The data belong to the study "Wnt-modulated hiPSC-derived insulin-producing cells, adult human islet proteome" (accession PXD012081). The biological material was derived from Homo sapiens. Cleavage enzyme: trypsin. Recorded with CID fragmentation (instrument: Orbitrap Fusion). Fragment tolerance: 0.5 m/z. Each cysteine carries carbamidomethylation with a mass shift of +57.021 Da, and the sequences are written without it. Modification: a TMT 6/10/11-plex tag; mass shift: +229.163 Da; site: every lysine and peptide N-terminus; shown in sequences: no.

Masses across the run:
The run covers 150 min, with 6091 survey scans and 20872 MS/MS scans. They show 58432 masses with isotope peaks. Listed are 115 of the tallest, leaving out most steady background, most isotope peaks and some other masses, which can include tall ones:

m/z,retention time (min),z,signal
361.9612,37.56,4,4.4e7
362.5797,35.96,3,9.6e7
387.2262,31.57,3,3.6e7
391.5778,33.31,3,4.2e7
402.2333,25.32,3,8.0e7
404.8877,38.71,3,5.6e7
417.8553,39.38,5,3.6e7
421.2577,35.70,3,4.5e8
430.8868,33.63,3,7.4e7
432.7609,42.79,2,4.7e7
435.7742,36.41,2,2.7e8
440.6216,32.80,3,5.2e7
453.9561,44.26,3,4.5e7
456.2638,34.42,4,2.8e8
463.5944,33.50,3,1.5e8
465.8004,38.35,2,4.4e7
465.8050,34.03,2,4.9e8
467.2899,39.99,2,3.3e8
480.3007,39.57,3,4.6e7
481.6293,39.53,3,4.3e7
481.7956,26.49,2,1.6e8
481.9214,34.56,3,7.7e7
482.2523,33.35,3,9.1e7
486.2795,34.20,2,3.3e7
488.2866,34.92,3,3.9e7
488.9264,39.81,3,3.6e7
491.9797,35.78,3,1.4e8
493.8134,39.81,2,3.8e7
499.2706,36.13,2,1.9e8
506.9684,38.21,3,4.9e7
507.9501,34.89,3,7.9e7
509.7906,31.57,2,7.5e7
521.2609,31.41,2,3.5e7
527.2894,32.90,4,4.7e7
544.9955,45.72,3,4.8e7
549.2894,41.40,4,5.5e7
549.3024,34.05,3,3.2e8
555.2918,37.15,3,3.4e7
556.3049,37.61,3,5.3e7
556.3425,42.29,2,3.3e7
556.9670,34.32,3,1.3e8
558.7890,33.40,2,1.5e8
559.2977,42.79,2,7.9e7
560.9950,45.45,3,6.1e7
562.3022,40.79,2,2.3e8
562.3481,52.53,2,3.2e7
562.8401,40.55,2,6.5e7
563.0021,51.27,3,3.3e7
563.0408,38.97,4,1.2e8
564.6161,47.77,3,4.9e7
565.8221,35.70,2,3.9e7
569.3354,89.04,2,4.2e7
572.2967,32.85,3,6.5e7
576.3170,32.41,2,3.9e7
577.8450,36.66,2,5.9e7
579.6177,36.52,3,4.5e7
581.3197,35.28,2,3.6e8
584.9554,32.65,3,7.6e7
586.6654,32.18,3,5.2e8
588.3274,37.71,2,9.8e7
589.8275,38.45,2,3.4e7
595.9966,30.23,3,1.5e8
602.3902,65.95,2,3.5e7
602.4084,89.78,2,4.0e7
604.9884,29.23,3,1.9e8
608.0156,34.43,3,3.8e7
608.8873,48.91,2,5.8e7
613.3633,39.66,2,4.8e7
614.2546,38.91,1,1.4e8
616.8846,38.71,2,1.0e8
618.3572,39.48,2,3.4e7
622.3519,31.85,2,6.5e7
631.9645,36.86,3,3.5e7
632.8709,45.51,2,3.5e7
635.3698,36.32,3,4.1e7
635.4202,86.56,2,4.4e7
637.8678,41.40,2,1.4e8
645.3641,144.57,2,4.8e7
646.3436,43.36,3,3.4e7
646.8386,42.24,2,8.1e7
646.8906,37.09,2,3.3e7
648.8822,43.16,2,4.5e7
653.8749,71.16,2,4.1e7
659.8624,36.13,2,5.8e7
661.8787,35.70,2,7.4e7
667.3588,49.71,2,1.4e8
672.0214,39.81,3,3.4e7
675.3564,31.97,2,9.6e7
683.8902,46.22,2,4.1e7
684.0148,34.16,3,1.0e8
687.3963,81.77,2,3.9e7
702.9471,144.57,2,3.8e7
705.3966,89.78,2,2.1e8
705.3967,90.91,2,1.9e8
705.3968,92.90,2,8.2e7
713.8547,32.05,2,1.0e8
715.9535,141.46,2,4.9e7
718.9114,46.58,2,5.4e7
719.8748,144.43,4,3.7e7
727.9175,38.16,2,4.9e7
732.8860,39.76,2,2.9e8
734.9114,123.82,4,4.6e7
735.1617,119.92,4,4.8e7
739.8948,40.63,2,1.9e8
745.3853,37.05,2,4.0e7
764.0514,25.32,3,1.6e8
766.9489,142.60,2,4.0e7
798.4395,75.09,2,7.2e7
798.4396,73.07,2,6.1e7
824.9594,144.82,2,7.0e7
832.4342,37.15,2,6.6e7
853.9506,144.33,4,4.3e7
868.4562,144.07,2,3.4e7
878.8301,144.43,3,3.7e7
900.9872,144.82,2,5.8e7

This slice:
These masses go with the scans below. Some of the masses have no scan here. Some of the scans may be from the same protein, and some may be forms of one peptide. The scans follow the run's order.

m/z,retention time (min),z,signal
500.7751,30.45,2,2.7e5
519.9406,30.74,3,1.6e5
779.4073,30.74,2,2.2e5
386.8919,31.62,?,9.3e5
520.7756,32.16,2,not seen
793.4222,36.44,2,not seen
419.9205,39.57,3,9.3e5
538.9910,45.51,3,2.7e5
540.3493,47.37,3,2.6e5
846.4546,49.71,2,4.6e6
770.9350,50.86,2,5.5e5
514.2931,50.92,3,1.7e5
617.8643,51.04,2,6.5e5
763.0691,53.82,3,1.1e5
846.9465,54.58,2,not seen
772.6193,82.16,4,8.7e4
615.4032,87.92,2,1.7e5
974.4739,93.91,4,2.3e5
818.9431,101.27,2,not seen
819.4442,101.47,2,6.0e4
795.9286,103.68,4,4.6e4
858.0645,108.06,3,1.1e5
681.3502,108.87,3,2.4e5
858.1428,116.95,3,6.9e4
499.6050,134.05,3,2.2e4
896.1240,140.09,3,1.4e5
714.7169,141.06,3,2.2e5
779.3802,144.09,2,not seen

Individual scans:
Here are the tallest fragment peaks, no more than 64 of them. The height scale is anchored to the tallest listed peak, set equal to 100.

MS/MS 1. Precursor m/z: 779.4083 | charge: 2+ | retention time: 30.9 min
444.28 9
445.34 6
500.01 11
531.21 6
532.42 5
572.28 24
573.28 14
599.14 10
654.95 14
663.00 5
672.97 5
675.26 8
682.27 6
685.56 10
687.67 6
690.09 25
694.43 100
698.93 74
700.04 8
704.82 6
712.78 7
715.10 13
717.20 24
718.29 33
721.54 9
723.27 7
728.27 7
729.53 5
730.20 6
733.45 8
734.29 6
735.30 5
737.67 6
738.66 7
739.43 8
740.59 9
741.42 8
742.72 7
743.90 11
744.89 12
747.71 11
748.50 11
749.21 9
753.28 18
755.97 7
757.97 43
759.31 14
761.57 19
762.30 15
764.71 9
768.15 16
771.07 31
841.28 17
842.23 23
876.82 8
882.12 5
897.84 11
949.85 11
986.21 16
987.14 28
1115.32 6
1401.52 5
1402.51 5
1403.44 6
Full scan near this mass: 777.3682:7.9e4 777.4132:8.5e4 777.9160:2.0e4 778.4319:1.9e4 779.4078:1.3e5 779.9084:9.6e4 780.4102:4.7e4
Annotated peaks: 531.21 y5+, 717.20 y7+ +GE, 986.21 y10+ +PGD, 444.28 b2+ +TL, 572.28 b3+ +Q, 841.28 b6+ +PGD, 771.07 p-NH3++
Top candidate: TLQPGDGEASTPR
Confidence: 90%
Other candidates: none close
Source protein: Multiple epidermal growth factor-like domains protein 8 (MEGF8, Q7Z7M0)

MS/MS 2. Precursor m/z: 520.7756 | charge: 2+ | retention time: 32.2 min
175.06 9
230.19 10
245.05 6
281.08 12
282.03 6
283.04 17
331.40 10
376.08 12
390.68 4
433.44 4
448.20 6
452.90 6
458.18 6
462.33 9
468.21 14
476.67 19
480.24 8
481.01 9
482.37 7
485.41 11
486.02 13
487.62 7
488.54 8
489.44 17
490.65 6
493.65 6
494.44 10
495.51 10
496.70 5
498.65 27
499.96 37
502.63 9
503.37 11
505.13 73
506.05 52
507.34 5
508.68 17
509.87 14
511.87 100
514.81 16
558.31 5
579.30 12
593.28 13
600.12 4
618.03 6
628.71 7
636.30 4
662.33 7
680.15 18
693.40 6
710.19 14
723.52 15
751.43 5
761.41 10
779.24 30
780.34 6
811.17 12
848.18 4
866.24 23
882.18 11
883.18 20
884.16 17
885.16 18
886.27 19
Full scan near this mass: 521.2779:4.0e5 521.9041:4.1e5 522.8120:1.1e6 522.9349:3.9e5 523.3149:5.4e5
Annotated peaks: 175.06 y1+ +R, 448.20 y4+ +SVS, 579.30 y5+ +M, 710.19 y6+ +M, 462.33 b2+ +TM, 593.28 b3+ +M, 680.15 b4+ +S, 779.24 b5+ +V, 866.24 b6+ +S, 245.05 y2-NH3+, 662.33 b4-H2O+, 848.18 b6-H2O+, 511.87 p-H2O++, 780.34 b5+ iso1
Top candidate: TMMSVSR
Confidence: 99%
Other candidates: none close
Source protein: Nuclear nucleic acid-binding protein C1D (C1D, Q13901)

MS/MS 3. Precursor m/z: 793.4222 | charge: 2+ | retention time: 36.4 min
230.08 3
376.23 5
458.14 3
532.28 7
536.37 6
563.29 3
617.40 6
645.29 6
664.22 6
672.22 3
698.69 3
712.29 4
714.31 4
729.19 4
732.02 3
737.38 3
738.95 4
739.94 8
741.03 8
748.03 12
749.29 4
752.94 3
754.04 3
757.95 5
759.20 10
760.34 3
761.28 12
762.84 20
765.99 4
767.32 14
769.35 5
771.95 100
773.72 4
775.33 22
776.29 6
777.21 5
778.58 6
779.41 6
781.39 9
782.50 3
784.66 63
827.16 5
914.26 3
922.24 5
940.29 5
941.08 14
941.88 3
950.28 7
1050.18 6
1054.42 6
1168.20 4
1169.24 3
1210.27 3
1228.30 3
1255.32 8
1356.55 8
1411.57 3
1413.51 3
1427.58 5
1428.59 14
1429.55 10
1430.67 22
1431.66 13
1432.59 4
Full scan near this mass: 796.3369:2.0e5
Annotated peaks: 376.23 y1+ +K, 536.37 y2+ +C, 664.22 y3+ +Q, 827.16 y4+ +Y, 941.08 y5+ +N, 1054.42 y6+ +L, 532.28 b3+ +TSN, 645.29 b4+ +L, 759.20 b5+ +N, 922.24 b6+ +Y, 1210.27 b8+ +QC, 784.66 p-H2O++, 760.34 b5+ iso1
Top candidate: TSNLNYQCK
Confidence: 99%
Other candidates: none close
Source protein: Zinc finger homeobox protein 3 (ZFHX3, Q15911)

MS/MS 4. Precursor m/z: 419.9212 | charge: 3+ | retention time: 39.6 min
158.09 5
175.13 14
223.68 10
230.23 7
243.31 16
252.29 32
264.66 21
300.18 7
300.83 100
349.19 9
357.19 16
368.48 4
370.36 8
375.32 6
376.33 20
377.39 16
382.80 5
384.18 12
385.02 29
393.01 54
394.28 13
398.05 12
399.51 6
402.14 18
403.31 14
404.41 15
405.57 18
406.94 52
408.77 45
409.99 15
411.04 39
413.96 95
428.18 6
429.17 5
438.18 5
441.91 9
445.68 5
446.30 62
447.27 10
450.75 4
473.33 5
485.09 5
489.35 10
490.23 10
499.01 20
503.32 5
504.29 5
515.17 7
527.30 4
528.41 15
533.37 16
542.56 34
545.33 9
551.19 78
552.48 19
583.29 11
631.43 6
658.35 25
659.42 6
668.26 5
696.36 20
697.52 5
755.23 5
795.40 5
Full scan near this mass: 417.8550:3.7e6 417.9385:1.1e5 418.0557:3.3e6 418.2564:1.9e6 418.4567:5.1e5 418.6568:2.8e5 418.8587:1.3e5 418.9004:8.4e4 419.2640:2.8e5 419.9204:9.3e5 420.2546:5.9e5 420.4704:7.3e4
Annotated peaks: 175.13 y1+ +R, 349.19 y3+ +SS, 446.30 y4+ +P, 223.68 y4++, 545.33 y5+ +V, 658.35 y6+ +L, 243.31 b2++ +VR, 300.83 b3++ +D, 357.19 b4++ +L, 406.94 b5++ +V, 499.01 b7++ +PS, 542.56 b8++ +S, 158.09 y1-NH3+, 527.30 y5-H2O+, 583.29 b3-NH3+, 533.37 b8-H2O++, 413.96 p-H2O+++, 447.27 y4+ iso1, 659.42 y6+ iso1
Top candidate: VRDLVPSSR
Confidence: 99%
Other candidates: none close
Source protein: Protein FAM234A (FAM234A, Q9H0X4)

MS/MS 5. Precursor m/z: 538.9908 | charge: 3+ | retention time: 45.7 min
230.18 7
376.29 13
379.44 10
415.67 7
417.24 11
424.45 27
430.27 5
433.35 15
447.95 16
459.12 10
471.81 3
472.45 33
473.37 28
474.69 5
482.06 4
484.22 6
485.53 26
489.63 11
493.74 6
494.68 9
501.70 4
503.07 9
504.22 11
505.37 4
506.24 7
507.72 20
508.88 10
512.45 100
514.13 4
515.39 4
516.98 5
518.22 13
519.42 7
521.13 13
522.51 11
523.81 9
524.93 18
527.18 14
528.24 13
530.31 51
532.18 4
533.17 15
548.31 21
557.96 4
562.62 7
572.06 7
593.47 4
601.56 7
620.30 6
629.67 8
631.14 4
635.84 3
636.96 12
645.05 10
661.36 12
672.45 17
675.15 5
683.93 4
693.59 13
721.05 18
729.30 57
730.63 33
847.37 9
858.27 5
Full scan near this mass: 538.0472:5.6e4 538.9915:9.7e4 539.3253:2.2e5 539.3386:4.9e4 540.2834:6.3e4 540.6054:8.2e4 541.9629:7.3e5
Annotated peaks: 376.29 y1+ +K, 601.56 y3+ +QP, 379.44 y4++ +R, 472.45 y6++ +GE, 593.47 y8++ +LE, 636.96 y9++ +S, 430.27 b2+ +LS, 672.45 b4+ +LE, 729.30 b5+ +G, 507.72 b7++ +ER, 572.06 b8++ +Q, 620.30 b9++ +P, 515.39 a3+, 533.17 p-H2O+++
Top candidate: LSLEGERQPK
Confidence: 99%
Other candidates: none close
Source protein: Nuclear pore complex protein Nup214 (NUP214, P35658)

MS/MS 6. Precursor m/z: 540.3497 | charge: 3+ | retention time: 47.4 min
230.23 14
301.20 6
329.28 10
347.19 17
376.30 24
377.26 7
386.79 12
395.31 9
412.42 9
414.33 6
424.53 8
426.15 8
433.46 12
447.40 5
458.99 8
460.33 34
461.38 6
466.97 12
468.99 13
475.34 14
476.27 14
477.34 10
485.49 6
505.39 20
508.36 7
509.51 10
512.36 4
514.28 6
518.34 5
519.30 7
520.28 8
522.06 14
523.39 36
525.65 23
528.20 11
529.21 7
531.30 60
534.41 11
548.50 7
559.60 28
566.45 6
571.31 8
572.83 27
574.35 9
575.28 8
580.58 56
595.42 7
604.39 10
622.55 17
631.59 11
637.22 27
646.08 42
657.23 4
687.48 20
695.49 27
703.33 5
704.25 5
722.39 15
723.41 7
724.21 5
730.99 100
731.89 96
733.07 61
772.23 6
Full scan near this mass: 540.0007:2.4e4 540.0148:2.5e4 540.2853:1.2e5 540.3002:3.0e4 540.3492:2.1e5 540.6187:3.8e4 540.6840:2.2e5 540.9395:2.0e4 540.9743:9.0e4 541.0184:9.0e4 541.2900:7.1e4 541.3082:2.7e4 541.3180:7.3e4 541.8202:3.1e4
Annotated peaks: 376.30 y1+ +K, 475.34 y2+ +V, 574.35 y3+ +V, 703.33 y4+ +E, 595.42 y6++ +EK, 646.08 y7++ +T, 329.28 b1+ +V, 458.99 b4++ +TEK, 523.39 b5++ +E, 572.83 b6++ +V, 622.55 b7++ +V, 301.20 a1+, 531.30 a3+ or y5++, 534.41 p-H2O+++, 377.26 y1+ iso1
Top candidate: VTEKEVVK
Confidence: 99%
Other candidates: none close
Source protein: Periplakin (PPL, O60437)

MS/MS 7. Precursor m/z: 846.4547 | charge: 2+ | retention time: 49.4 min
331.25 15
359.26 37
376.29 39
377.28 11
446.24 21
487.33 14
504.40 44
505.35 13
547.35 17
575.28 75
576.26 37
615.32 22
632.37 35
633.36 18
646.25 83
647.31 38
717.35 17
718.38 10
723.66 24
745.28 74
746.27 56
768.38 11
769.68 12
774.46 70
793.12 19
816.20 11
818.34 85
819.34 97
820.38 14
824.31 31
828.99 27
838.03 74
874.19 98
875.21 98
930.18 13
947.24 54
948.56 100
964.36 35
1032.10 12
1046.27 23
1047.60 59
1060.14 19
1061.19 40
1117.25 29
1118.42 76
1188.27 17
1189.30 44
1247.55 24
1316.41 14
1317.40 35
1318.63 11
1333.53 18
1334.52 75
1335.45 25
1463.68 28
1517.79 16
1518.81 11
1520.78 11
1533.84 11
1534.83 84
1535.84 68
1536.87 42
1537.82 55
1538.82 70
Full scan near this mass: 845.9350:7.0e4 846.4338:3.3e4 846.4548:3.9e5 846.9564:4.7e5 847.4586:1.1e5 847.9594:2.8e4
Annotated peaks: 376.29 y1+ +K, 504.40 y2+ +Q, 632.37 y3+ +Q, 818.34 y4+ +W, 947.24 y5+ +E, 1046.27 y6+ +V, 1333.53 y9+ +SEA, 359.26 b1+ +E, 446.24 b2+ +S, 575.28 b3+ +E, 646.25 b4+ +A, 745.28 b5+ +V, 874.19 b6+ +E, 1188.27 b8+ +WQ, 1316.41 b9+ +Q, 487.33 y2-NH3+, 615.32 y3-NH3+, 331.25 a1+, 547.35 a3+, 717.35 a5+, 377.28 y1+ iso1, 505.35 y2+ iso1, 576.26 b3+ iso1, 633.36 y3+ iso1, 647.31 b4+ iso1
Top candidate: ESEAVEWQQK
Confidence: 99%
Other candidates: none close
Source protein: Moesin (MSN, P26038)

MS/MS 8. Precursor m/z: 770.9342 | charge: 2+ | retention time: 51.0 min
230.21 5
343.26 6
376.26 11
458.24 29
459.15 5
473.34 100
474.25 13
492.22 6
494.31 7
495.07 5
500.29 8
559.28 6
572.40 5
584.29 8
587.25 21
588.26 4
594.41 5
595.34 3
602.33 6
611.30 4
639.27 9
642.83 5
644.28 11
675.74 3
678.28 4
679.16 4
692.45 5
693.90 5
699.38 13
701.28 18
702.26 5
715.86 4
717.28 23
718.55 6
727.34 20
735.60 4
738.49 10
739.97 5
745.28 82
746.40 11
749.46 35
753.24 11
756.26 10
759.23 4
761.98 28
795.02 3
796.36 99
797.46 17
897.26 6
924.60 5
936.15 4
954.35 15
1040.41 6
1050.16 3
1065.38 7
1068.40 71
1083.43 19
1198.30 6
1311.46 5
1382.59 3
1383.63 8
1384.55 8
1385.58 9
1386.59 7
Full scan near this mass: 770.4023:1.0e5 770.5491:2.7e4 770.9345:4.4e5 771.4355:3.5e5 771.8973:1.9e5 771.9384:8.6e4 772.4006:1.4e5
Annotated peaks: 376.26 y1+ +K, 473.34 y2+ +P, 602.33 y3+ +E, 699.38 y4+ +P, 796.36 y5+ +P, 954.35 y7+ +GT, 1083.43 y8+ +E, 343.26 b1+ +L, 458.24 b2+ +D, 587.25 b3+ +E, 644.28 b4+ +G, 745.28 b5+ +T, 1068.40 b8+ +PPE, 584.29 y3-H2O+, 1065.38 y8-H2O+, 727.34 b5-H2O+, 559.28 a3+, 717.28 a5+, 1040.41 a8+, 761.98 p-H2O++, 459.15 b2+ iso1, 474.25 y2+ iso1, 588.26 b3+ iso1, 746.40 b5+ iso1, 797.46 y5+ iso1
Top candidate: LDEGTPPEPK
Confidence: 99%
Other candidates: none close
Source protein: Talin-2 (TLN2, Q9Y4G6)

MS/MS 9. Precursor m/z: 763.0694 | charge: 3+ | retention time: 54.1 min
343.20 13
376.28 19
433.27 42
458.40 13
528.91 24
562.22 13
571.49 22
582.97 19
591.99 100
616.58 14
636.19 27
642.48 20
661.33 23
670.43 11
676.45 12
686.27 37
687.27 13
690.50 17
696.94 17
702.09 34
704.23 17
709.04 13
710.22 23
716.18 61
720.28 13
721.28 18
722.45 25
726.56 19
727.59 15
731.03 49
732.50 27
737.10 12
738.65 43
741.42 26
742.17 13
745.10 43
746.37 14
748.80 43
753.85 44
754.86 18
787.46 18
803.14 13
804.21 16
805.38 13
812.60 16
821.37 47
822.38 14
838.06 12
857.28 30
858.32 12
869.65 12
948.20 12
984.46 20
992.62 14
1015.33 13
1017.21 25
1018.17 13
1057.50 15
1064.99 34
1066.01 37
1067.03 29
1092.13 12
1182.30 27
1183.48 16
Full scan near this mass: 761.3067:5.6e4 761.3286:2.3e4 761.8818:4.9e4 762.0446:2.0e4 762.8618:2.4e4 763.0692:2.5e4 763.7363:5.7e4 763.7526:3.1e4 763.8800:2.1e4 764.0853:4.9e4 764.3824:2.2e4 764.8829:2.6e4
Annotated peaks: 857.28 y7+, 458.40 b5++, 571.49 b7++ +PE, 636.19 b8++ +E, 716.18 b9++ +C, 869.65 b12++ +PPL, 1057.50 b15++ +CSQ, 858.32 y7+ iso1
Top candidate: GALKSPEECPPLCSQR
Confidence: 98%
Other candidates: none close
Source protein: Multiple epidermal growth factor-like domains protein 8 (MEGF8, Q7Z7M0)

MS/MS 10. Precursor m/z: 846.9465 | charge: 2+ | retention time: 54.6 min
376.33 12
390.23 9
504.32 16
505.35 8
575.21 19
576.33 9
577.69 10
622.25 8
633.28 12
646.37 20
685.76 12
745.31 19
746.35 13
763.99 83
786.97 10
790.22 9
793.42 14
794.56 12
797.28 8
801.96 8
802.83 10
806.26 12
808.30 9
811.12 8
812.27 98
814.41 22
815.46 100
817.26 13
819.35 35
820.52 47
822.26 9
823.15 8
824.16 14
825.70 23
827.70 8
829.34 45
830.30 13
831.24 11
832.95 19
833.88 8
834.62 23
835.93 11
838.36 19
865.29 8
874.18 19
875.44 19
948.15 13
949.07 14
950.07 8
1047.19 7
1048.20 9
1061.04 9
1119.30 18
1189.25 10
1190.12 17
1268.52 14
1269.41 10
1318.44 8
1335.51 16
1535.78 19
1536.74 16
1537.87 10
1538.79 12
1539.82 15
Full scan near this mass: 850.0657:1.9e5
Against scan 7, the neutral mass is about 0.98 Da heavier. Recurring here: scan 7's b3+, b4+, b5+, y1+ and y2+.
Annotated peaks: 376.33 y1+ +K, 504.32 y2+ +Q, 633.28 y3+ +Q[Deamidated], 819.35 y4+ +W, 575.21 b3+ +ESE, 646.37 b4+ +A, 745.31 b5+ +V, 576.33 b3+ iso1
Top candidate: ESEAVEWQ[Deamidated]QK
Confidence: 80%
Other candidates: ESEAVEWQQ[Deamidated]K (confidence 10%)
The site of the modification is ambiguous.
Source protein: Moesin (MSN, P26038)

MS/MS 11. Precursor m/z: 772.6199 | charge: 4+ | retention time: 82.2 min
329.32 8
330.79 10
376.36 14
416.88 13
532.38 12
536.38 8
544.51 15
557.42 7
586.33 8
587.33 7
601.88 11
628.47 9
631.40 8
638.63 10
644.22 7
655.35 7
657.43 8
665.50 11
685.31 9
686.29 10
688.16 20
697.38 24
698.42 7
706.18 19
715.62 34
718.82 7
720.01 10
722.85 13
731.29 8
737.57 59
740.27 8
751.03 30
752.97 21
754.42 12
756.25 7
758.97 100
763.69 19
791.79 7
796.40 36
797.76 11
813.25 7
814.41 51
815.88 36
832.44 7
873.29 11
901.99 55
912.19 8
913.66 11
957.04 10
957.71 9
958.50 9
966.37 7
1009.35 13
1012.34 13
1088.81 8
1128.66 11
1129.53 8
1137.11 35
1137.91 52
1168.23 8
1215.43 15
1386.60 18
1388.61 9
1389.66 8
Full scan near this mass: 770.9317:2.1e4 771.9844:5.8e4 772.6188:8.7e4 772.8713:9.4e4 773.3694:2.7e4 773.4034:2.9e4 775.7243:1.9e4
Annotated peaks: 330.79 y4++, 832.44 y6+ +GD, 416.88 y6++, 1215.43 y9+ +HMD, 665.50 y10++ +N, 722.85 y11++ +D, 815.88 y13++ +GE, 544.51 y13+++, 873.29 y14++ +D, 901.99 y15++ +G, 601.88 y15+++, 688.16 y17+++ +MQ, 1088.81 y18++ +D, 1137.91 y19++ +P, 758.97 y19+++, 791.79 y20+++ +V, 557.42 b3+ +DLV, 628.47 b4+ +A, 715.62 b5+ +S, 814.41 b6+ +V, 957.04 y16-H2O++, 697.38 b5-H2O+, 796.40 b6-H2O+, 813.25 b14-H2O++, 1128.66 b19++ or y19-H2O++, 698.42 b5-H2O+ iso1
Top candidate: DLVASVPDMQGDGEDNHMDGDKGAR
Confidence: 99%
Other candidates: none close
Source protein: Dr1-associated corepressor (DRAP1, Q14919)

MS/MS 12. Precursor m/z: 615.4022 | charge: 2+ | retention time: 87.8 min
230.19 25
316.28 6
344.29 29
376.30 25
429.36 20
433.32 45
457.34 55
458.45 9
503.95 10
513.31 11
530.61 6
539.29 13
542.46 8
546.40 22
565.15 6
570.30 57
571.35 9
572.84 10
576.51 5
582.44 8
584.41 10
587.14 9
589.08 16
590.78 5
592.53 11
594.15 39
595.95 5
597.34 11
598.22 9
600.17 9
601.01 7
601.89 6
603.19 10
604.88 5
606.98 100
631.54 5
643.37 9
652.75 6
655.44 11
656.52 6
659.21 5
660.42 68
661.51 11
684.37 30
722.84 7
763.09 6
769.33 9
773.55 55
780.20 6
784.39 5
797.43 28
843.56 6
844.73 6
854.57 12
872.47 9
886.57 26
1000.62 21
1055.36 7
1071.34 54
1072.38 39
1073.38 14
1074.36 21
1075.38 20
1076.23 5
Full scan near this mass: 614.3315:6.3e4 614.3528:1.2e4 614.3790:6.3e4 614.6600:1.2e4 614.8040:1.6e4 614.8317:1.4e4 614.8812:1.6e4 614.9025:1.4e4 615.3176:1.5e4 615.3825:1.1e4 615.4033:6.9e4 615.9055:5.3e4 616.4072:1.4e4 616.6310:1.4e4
Annotated peaks: 376.30 y1+ +K, 433.32 y2+ +G, 546.40 y3+ +L, 660.42 y4+ +N, 773.55 y5+ +I, 886.57 y6+ +L, 344.29 b1+ +N, 457.34 b2+ +L, 570.30 b3+ +I, 684.37 b4+ +N, 797.43 b5+ +L, 854.57 b6+ +G, 643.37 y4-NH3+, 316.28 a1+, 429.36 a2+, 542.46 a3+, 458.45 b2+ iso1, 571.35 b3+ iso1, 661.51 y4+ iso1
Top candidate: NLINLGK
Confidence: 99%
Other candidates: none close
Source protein: BAR/IMD domain-containing adapter protein 2-like 1 (BAIAP2L1, Q9UHR4)

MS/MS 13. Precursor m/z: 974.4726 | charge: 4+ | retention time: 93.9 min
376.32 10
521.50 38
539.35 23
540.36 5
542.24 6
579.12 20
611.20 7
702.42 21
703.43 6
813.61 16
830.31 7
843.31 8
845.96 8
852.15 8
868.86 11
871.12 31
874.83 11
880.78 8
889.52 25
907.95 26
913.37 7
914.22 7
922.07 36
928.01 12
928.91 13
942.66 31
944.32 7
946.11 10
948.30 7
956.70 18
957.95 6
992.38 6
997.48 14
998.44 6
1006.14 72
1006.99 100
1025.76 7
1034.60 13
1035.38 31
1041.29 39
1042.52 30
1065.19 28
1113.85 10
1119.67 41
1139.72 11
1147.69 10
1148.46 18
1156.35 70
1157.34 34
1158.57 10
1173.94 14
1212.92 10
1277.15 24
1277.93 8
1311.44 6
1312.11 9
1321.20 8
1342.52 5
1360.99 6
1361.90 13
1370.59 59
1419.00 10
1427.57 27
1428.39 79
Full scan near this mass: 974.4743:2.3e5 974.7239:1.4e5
Annotated peaks: no assignments
Top candidate: no reliable match

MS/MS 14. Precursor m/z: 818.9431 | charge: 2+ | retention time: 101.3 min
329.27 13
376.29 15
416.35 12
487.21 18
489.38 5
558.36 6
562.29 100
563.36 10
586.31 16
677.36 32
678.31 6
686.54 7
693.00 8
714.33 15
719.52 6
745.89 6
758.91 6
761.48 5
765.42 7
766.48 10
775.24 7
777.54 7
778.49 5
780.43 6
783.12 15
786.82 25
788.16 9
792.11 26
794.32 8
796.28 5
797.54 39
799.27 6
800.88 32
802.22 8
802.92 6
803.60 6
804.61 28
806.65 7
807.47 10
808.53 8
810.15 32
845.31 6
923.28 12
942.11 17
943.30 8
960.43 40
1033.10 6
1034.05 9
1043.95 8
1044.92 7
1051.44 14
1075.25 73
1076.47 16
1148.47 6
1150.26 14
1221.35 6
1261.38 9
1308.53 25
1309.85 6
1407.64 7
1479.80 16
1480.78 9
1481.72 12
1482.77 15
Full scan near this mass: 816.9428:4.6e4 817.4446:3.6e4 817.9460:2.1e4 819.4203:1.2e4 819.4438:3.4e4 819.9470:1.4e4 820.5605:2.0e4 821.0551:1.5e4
Annotated peaks: 376.29 y1+ +K, 562.29 y2+ +W, 677.36 y3+ +D, 792.11 y4+ +D, 923.28 y5+ +M, 1051.44 y6+ +Q, 1150.26 y7+ +V, 1221.35 y8+ +A, 1308.53 y9+ +S, 329.27 b1+ +V, 416.35 b2+ +S, 487.21 b3+ +A, 586.31 b4+ +V, 714.33 b5+ +Q, 845.31 b6+ +M, 960.43 b7+ +D, 1075.25 b8+ +D, 1261.38 b9+ +W, 775.24 y4-NH3+, 558.36 a4+, 810.15 p-H2O++, 563.36 y2+ iso1, 678.31 y3+ iso1
Top candidate: VSAVQMDDWK
Confidence: 99%
Other candidates: none close
Source protein: F-box/WD repeat-containing protein 8 (FBXW8, Q8N3Y1)

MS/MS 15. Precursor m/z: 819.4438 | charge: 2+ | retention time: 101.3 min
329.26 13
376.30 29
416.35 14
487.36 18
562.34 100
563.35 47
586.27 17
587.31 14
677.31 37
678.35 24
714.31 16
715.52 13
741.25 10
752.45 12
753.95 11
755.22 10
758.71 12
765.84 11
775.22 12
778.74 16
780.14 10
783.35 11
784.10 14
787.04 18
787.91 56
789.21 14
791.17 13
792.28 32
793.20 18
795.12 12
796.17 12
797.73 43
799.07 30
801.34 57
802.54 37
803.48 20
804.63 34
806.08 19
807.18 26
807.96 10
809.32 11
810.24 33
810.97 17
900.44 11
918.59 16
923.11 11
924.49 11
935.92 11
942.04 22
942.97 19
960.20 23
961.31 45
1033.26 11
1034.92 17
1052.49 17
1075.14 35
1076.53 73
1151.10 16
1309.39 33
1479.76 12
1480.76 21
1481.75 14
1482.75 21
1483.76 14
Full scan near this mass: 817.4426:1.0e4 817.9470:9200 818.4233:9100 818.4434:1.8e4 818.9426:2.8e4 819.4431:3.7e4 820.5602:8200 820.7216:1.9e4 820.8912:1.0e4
Annotated peaks: 376.30 y1+ +K, 562.34 y2+ +W, 677.31 y3+ +D, 792.28 y4+ +D, 329.26 b1+ +V, 416.35 b2+ +S, 487.36 b3+ +A, 586.27 b4+ +V, 714.31 b5+ +Q, 775.22 y4-NH3+, 810.24 p-H2O++, 563.35 y2+ iso1, 793.20 y4+ iso1
Top candidate: VSAVQMDDWK at M+1
Confidence: 80%
Other candidates: VSAVQ[Deamidated]MDDWK (confidence 20%)
Deamidation and a 13C precursor both add about 1 Da.
Source protein: F-box/WD repeat-containing protein 8 (FBXW8, Q8N3Y1)

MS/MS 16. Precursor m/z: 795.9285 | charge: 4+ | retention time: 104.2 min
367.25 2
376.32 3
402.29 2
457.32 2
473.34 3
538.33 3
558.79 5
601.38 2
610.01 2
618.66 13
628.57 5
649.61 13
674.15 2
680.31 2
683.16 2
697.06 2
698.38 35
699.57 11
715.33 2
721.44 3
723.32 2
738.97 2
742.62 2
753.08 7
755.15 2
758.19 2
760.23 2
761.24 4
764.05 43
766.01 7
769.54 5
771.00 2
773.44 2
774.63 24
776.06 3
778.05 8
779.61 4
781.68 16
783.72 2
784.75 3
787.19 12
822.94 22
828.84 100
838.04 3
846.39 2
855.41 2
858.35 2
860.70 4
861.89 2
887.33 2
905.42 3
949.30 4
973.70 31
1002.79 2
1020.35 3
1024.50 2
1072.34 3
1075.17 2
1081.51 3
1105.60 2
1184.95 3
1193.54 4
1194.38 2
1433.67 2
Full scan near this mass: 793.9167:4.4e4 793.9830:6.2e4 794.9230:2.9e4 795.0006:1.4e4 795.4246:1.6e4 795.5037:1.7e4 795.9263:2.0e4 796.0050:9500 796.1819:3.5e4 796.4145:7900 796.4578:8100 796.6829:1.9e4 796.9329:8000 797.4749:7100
Annotated peaks: 376.32 y1+ +K, 697.06 y7++, 973.70 y12++, 649.61 y12+++, 764.05 y15+++ +QNT, 1193.54 y16++ +P, 828.84 y17+++ +P, 698.38 b5+, 618.66 b10++, 680.31 b5-H2O+, 699.57 b5+ iso1
Top candidate: NAPSVPPQNTPQEAQQVDMWKK
Confidence: 90%
Other candidates: none close
Source protein: Cleavage stimulation factor subunit 3 (CSTF3, Q12996)

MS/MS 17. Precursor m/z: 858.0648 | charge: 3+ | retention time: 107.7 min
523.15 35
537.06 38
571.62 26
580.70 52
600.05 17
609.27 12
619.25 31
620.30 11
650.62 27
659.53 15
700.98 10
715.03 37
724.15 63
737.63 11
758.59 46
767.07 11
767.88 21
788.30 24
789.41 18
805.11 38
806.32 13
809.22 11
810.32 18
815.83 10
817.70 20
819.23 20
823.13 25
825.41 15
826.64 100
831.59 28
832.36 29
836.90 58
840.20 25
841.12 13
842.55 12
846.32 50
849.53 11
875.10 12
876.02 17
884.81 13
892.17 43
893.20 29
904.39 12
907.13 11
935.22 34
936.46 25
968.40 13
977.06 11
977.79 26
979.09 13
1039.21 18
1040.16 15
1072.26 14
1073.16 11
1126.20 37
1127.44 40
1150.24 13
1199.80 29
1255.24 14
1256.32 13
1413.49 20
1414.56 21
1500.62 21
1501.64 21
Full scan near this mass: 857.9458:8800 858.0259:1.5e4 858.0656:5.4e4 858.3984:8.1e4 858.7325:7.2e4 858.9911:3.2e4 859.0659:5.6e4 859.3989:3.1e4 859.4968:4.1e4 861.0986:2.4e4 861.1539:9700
Annotated peaks: 619.25 y5+, 805.11 y7+ +GE, 892.17 y8+ +S, 1039.21 y9+ +F, 1126.20 y10+ +S, 1255.24 y11+ +E, 1413.49 y13+ +GT, 1500.62 y14+ +S, 819.23 y15++ +H, 788.30 b5+, 935.22 b6+ +F, 1072.26 b7+ +H, 537.06 b7++, 580.70 b8++ +S, 659.53 b10++ +GT, 724.15 b11++ +E, 767.07 b12++ +S, 1150.24 b19++, 1199.80 b20++ +V, 968.40 b16-H2O++, 875.10 y8-NH3+ or b14-H2O++, 620.30 y5+ iso1, 893.20 y8+ iso1, 1040.16 y9+ iso1, 1073.16 b7+ iso1, 1256.32 y11+ iso1, 1414.56 y13+ iso1, 1501.64 y14+ iso1
Top candidate: DLLGCFHSGTESFSGEGCQVR
Confidence: 99%
Other candidates: none close
Source protein: Brefeldin A-inhibited guanine nucleotide-exchange protein 3 (ARFGEF3, Q5TH69)

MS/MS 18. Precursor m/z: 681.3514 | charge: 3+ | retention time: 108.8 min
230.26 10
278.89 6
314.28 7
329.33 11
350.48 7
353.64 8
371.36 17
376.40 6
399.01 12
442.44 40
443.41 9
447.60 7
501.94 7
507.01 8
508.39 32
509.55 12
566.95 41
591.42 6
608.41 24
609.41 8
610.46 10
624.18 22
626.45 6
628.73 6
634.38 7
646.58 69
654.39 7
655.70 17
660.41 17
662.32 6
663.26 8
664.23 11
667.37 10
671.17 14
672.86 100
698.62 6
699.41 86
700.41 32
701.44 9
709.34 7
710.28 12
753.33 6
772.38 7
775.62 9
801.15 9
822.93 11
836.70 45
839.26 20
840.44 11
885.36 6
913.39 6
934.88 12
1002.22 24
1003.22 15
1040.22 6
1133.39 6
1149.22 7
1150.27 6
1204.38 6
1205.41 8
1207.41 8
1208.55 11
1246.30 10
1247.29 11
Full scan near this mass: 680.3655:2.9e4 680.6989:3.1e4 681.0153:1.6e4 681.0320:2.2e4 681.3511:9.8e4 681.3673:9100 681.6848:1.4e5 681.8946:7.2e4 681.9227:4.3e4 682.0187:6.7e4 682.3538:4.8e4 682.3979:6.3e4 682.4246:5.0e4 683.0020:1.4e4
Annotated peaks: 371.36 y3+ +PVR, 508.39 y4+ +H, 839.26 y7+ +ESD, 624.18 y10++ +PFY, 801.15 y13++ +PCP, 329.33 b1+ +V, 442.44 b2+ +I, 699.41 b4+ +PC, 399.01 b5++ +P, 836.70 b12++, 934.88 b14++ +PV, 710.28 y6+ or b10++, 443.41 b2+ iso1, 509.55 y4+ iso1, 700.41 b4+ iso1, 840.44 y7+ iso1
Top candidate: VIPCPPFYESDHPVR
Confidence: 99%
Other candidates: none close
Source protein: Nuclear pore complex protein Nup214 (NUP214, P35658)

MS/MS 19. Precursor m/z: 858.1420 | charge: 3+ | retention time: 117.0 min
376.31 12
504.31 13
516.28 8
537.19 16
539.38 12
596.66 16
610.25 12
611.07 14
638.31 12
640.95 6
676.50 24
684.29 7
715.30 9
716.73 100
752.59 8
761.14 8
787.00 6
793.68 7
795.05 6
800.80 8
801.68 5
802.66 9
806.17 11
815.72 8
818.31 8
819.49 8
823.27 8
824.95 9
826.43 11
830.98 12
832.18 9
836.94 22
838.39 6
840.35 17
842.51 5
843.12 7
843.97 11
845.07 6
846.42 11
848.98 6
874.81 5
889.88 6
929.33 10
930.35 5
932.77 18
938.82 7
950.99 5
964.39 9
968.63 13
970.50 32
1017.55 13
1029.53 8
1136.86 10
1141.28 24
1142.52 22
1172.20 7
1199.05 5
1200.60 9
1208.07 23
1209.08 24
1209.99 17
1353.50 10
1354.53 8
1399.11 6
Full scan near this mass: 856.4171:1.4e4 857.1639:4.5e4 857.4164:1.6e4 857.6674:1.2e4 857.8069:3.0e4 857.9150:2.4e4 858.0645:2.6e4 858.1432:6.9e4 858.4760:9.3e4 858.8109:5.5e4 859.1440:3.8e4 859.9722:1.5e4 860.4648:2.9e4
Annotated peaks: 376.31 y1+ +K, 539.38 y2+ +Y, 638.31 y3+ +V, 1353.50 y10+, 929.33 y12++ +KF, 1029.53 y14++ +AE, 1136.86 y16++ +TL, 715.30 b5+, 537.19 b6++ +K, 610.25 b7++ +F, 716.73 b9++ +PD, 802.66 b11++ +AT, 1017.55 b15++, 1354.53 y10+ iso1
Top candidate: ATLAEKFPDATDSEVYK
Confidence: 99%
Other candidates: none close
Source protein: Ras GTPase-activating-like protein IQGAP3 (IQGAP3, Q86VI3)

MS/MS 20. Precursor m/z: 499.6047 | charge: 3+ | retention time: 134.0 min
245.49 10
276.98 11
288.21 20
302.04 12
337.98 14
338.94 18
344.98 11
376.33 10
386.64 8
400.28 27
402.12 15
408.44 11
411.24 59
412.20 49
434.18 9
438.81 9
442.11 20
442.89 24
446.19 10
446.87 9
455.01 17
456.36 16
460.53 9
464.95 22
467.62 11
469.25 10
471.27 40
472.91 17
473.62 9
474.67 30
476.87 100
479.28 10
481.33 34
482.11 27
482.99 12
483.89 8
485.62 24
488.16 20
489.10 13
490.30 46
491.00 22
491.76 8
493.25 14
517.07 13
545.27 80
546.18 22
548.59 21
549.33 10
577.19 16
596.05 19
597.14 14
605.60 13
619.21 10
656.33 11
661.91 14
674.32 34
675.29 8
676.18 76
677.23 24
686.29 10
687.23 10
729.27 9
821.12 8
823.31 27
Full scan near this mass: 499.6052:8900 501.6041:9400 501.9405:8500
Annotated peaks: 288.21 y2+ +IR, 488.16 y4+ +SI, 545.27 y5+ +G, 674.32 y6+ +E, 411.24 y7++ +F, 577.19 b3+ +MTD, 676.18 b4+ +V, 823.31 b5+ +F, 476.87 b6++ +E, 661.91 b10++, 434.18 a2+, 546.18 y5+ iso1, 675.29 y6+ iso1, 677.23 b4+ iso1
Top candidate: MTDVFEGSIIR
Confidence: 99%
Other candidates: none close
Source protein: Exosome RNA helicase MTR4 (MTREX, P42285)

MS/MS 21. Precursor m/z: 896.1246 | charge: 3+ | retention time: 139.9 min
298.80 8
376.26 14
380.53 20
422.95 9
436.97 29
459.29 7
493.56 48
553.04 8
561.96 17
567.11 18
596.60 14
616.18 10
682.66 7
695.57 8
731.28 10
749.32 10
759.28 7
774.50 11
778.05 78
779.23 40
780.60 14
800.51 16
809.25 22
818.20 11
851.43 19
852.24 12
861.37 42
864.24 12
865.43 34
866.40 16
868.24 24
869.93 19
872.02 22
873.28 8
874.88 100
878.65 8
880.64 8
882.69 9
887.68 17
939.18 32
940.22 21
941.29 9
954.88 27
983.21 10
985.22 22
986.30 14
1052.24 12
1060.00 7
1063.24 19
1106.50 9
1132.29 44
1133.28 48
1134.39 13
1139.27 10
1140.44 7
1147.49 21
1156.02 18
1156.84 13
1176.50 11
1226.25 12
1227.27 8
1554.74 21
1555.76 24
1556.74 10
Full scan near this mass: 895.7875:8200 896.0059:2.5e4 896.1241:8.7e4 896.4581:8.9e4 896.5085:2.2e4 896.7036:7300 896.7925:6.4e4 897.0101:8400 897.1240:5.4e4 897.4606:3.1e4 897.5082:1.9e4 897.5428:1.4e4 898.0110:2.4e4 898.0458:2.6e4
Annotated peaks: 561.96 y3+ +SVK, 939.18 y6+ +CGC, 1052.24 y7+ +L, 1139.27 y8+ +S, 1226.25 y9+ +S, 778.05 y12++ +PCA, 851.43 y13++ +F, 459.29 b3+ +TGA, 298.80 b4++ +H, 759.28 b5+ +Y, 872.02 b6+ +I, 985.22 b7+ +L, 493.56 b7++, 1132.29 b8+ +F, 695.57 b10++ +PC, 774.50 b12++ +AS, 818.20 b13++ +S, 874.88 b14++ +L, 983.21 b16++ +CG, 1063.24 b17++ +C, 1106.50 b18++ +S, 1156.02 b19++ +V, 865.43 b14-H2O++, 940.22 y6+ iso1, 986.30 b7+ iso1, 1140.44 y8+ iso1, 1227.27 y9+ iso1
Top candidate: TGAHYILFPCASSLCGCSVK
Confidence: 99%
Other candidates: none close
Source protein: Protein FAM234A (FAM234A, Q9H0X4)

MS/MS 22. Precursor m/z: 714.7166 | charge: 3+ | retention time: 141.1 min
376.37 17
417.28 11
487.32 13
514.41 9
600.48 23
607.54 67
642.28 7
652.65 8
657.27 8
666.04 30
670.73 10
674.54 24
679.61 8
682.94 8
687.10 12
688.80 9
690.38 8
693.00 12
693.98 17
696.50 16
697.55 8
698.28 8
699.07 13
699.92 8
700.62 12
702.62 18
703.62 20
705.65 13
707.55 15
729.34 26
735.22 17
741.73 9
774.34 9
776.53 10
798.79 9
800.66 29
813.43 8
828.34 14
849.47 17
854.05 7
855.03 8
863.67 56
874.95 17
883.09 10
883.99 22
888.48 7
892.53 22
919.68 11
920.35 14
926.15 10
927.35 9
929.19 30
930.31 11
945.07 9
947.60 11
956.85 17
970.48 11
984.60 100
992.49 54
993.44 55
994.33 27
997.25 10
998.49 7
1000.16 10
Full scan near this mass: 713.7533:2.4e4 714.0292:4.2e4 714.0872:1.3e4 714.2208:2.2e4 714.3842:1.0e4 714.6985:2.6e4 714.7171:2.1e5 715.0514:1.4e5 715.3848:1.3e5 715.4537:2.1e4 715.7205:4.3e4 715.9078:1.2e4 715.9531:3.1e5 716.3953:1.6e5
Annotated peaks: 417.28 y3+ +LER, 674.54 y5+ +QE, 607.54 y10++, 707.55 y12++ +AE, 892.53 y15++ +QLE, 487.32 b2+ +EQ, 800.66 b5+ +LEA, 735.22 b11++, 863.67 b13++ +QE, 920.35 b14++ +L, 984.60 b15++ +E, 813.43 y6-NH3+, 600.48 b3+ or b9++
Top candidate: EQLEAEAQALRQELER
Confidence: 99%
Other candidates: none close
Source protein: Pre-B-cell leukemia transcription factor-interacting protein 1 (PBXIP1, Q96AQ6)

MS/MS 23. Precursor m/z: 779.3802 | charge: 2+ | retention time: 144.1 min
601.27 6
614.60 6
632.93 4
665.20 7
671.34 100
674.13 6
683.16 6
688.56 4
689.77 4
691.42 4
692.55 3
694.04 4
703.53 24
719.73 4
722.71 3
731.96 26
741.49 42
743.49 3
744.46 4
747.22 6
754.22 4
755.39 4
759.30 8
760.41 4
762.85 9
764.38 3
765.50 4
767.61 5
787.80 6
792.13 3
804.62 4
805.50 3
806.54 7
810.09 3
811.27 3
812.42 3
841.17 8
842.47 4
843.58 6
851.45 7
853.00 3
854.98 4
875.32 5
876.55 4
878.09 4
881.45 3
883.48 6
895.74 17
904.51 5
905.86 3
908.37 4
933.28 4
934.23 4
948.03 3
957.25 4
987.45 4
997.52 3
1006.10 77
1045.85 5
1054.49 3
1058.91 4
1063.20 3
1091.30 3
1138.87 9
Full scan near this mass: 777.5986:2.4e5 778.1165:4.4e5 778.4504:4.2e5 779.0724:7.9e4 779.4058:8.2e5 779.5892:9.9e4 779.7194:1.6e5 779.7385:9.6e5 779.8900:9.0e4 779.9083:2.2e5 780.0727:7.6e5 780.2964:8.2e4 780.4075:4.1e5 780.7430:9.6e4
Annotated peaks: no assignments
Top candidate: no peptide assigned

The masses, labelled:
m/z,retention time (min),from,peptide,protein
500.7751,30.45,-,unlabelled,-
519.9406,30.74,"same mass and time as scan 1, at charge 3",TLQPGDGEASTPR,MEGF8
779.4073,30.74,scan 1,TLQPGDGEASTPR,MEGF8
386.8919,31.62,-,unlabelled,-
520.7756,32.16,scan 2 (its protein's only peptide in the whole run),TMMSVSR,C1D (rests on one peptide)
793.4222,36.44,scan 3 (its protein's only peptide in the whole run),TSNLNYQCK,ZFHX3 (rests on one peptide)
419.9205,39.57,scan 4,VRDLVPSSR,FAM234A
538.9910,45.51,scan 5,LSLEGERQPK,NUP214
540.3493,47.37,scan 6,VTEKEVVK,PPL
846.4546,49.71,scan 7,ESEAVEWQQK,MSN
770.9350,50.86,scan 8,LDEGTPPEPK,TLN2
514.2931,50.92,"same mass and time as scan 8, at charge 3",LDEGTPPEPK,TLN2
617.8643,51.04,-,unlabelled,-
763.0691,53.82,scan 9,GALKSPEECPPLCSQR,MEGF8
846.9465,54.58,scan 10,ESEAVEWQ[Deamidated]QK (site uncertain),MSN
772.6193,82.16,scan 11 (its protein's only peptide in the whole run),DLVASVPDMQGDGEDNHMDGDKGAR,DRAP1 (rests on one peptide)
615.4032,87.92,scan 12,NLINLGK,BAIAP2L1
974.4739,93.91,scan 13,unlabelled,-
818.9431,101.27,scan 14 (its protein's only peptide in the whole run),VSAVQMDDWK,FBXW8 (rests on one peptide)
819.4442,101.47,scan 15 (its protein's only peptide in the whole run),VSAVQMDDWK at M+1 (uncertain),FBXW8 (rests on one peptide)
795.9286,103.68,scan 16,NAPSVPPQNTPQEAQQVDMWKK,CSTF3
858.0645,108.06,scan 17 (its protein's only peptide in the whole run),DLLGCFHSGTESFSGEGCQVR,ARFGEF3 (rests on one peptide)
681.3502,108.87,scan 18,VIPCPPFYESDHPVR,NUP214
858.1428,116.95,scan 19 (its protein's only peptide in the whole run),ATLAEKFPDATDSEVYK,IQGAP3 (rests on one peptide)
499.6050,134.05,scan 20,MTDVFEGSIIR,MTREX
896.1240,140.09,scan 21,TGAHYILFPCASSLCGCSVK,FAM234A
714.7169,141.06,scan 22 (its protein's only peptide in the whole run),EQLEAEAQALRQELER,PBXIP1 (rests on one peptide)
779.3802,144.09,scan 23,unlabelled,-

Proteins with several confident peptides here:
- Scans 1 and 9: 2 peptides of Multiple epidermal growth factor-like domains protein 8 (MEGF8, Q7Z7M0). These scans cover residues 938-953 and 1941-1953 of its 2845 residues.
- Scans 4 and 21: 2 peptides of Protein FAM234A (FAM234A, Q9H0X4). These scans cover residues 271-290 and 516-524 of its 552 residues.
- Scans 5 and 18: 2 peptides of Nuclear pore complex protein Nup214 (NUP214, P35658). These scans cover residues 228-242 and 420-429 of its 2090 residues.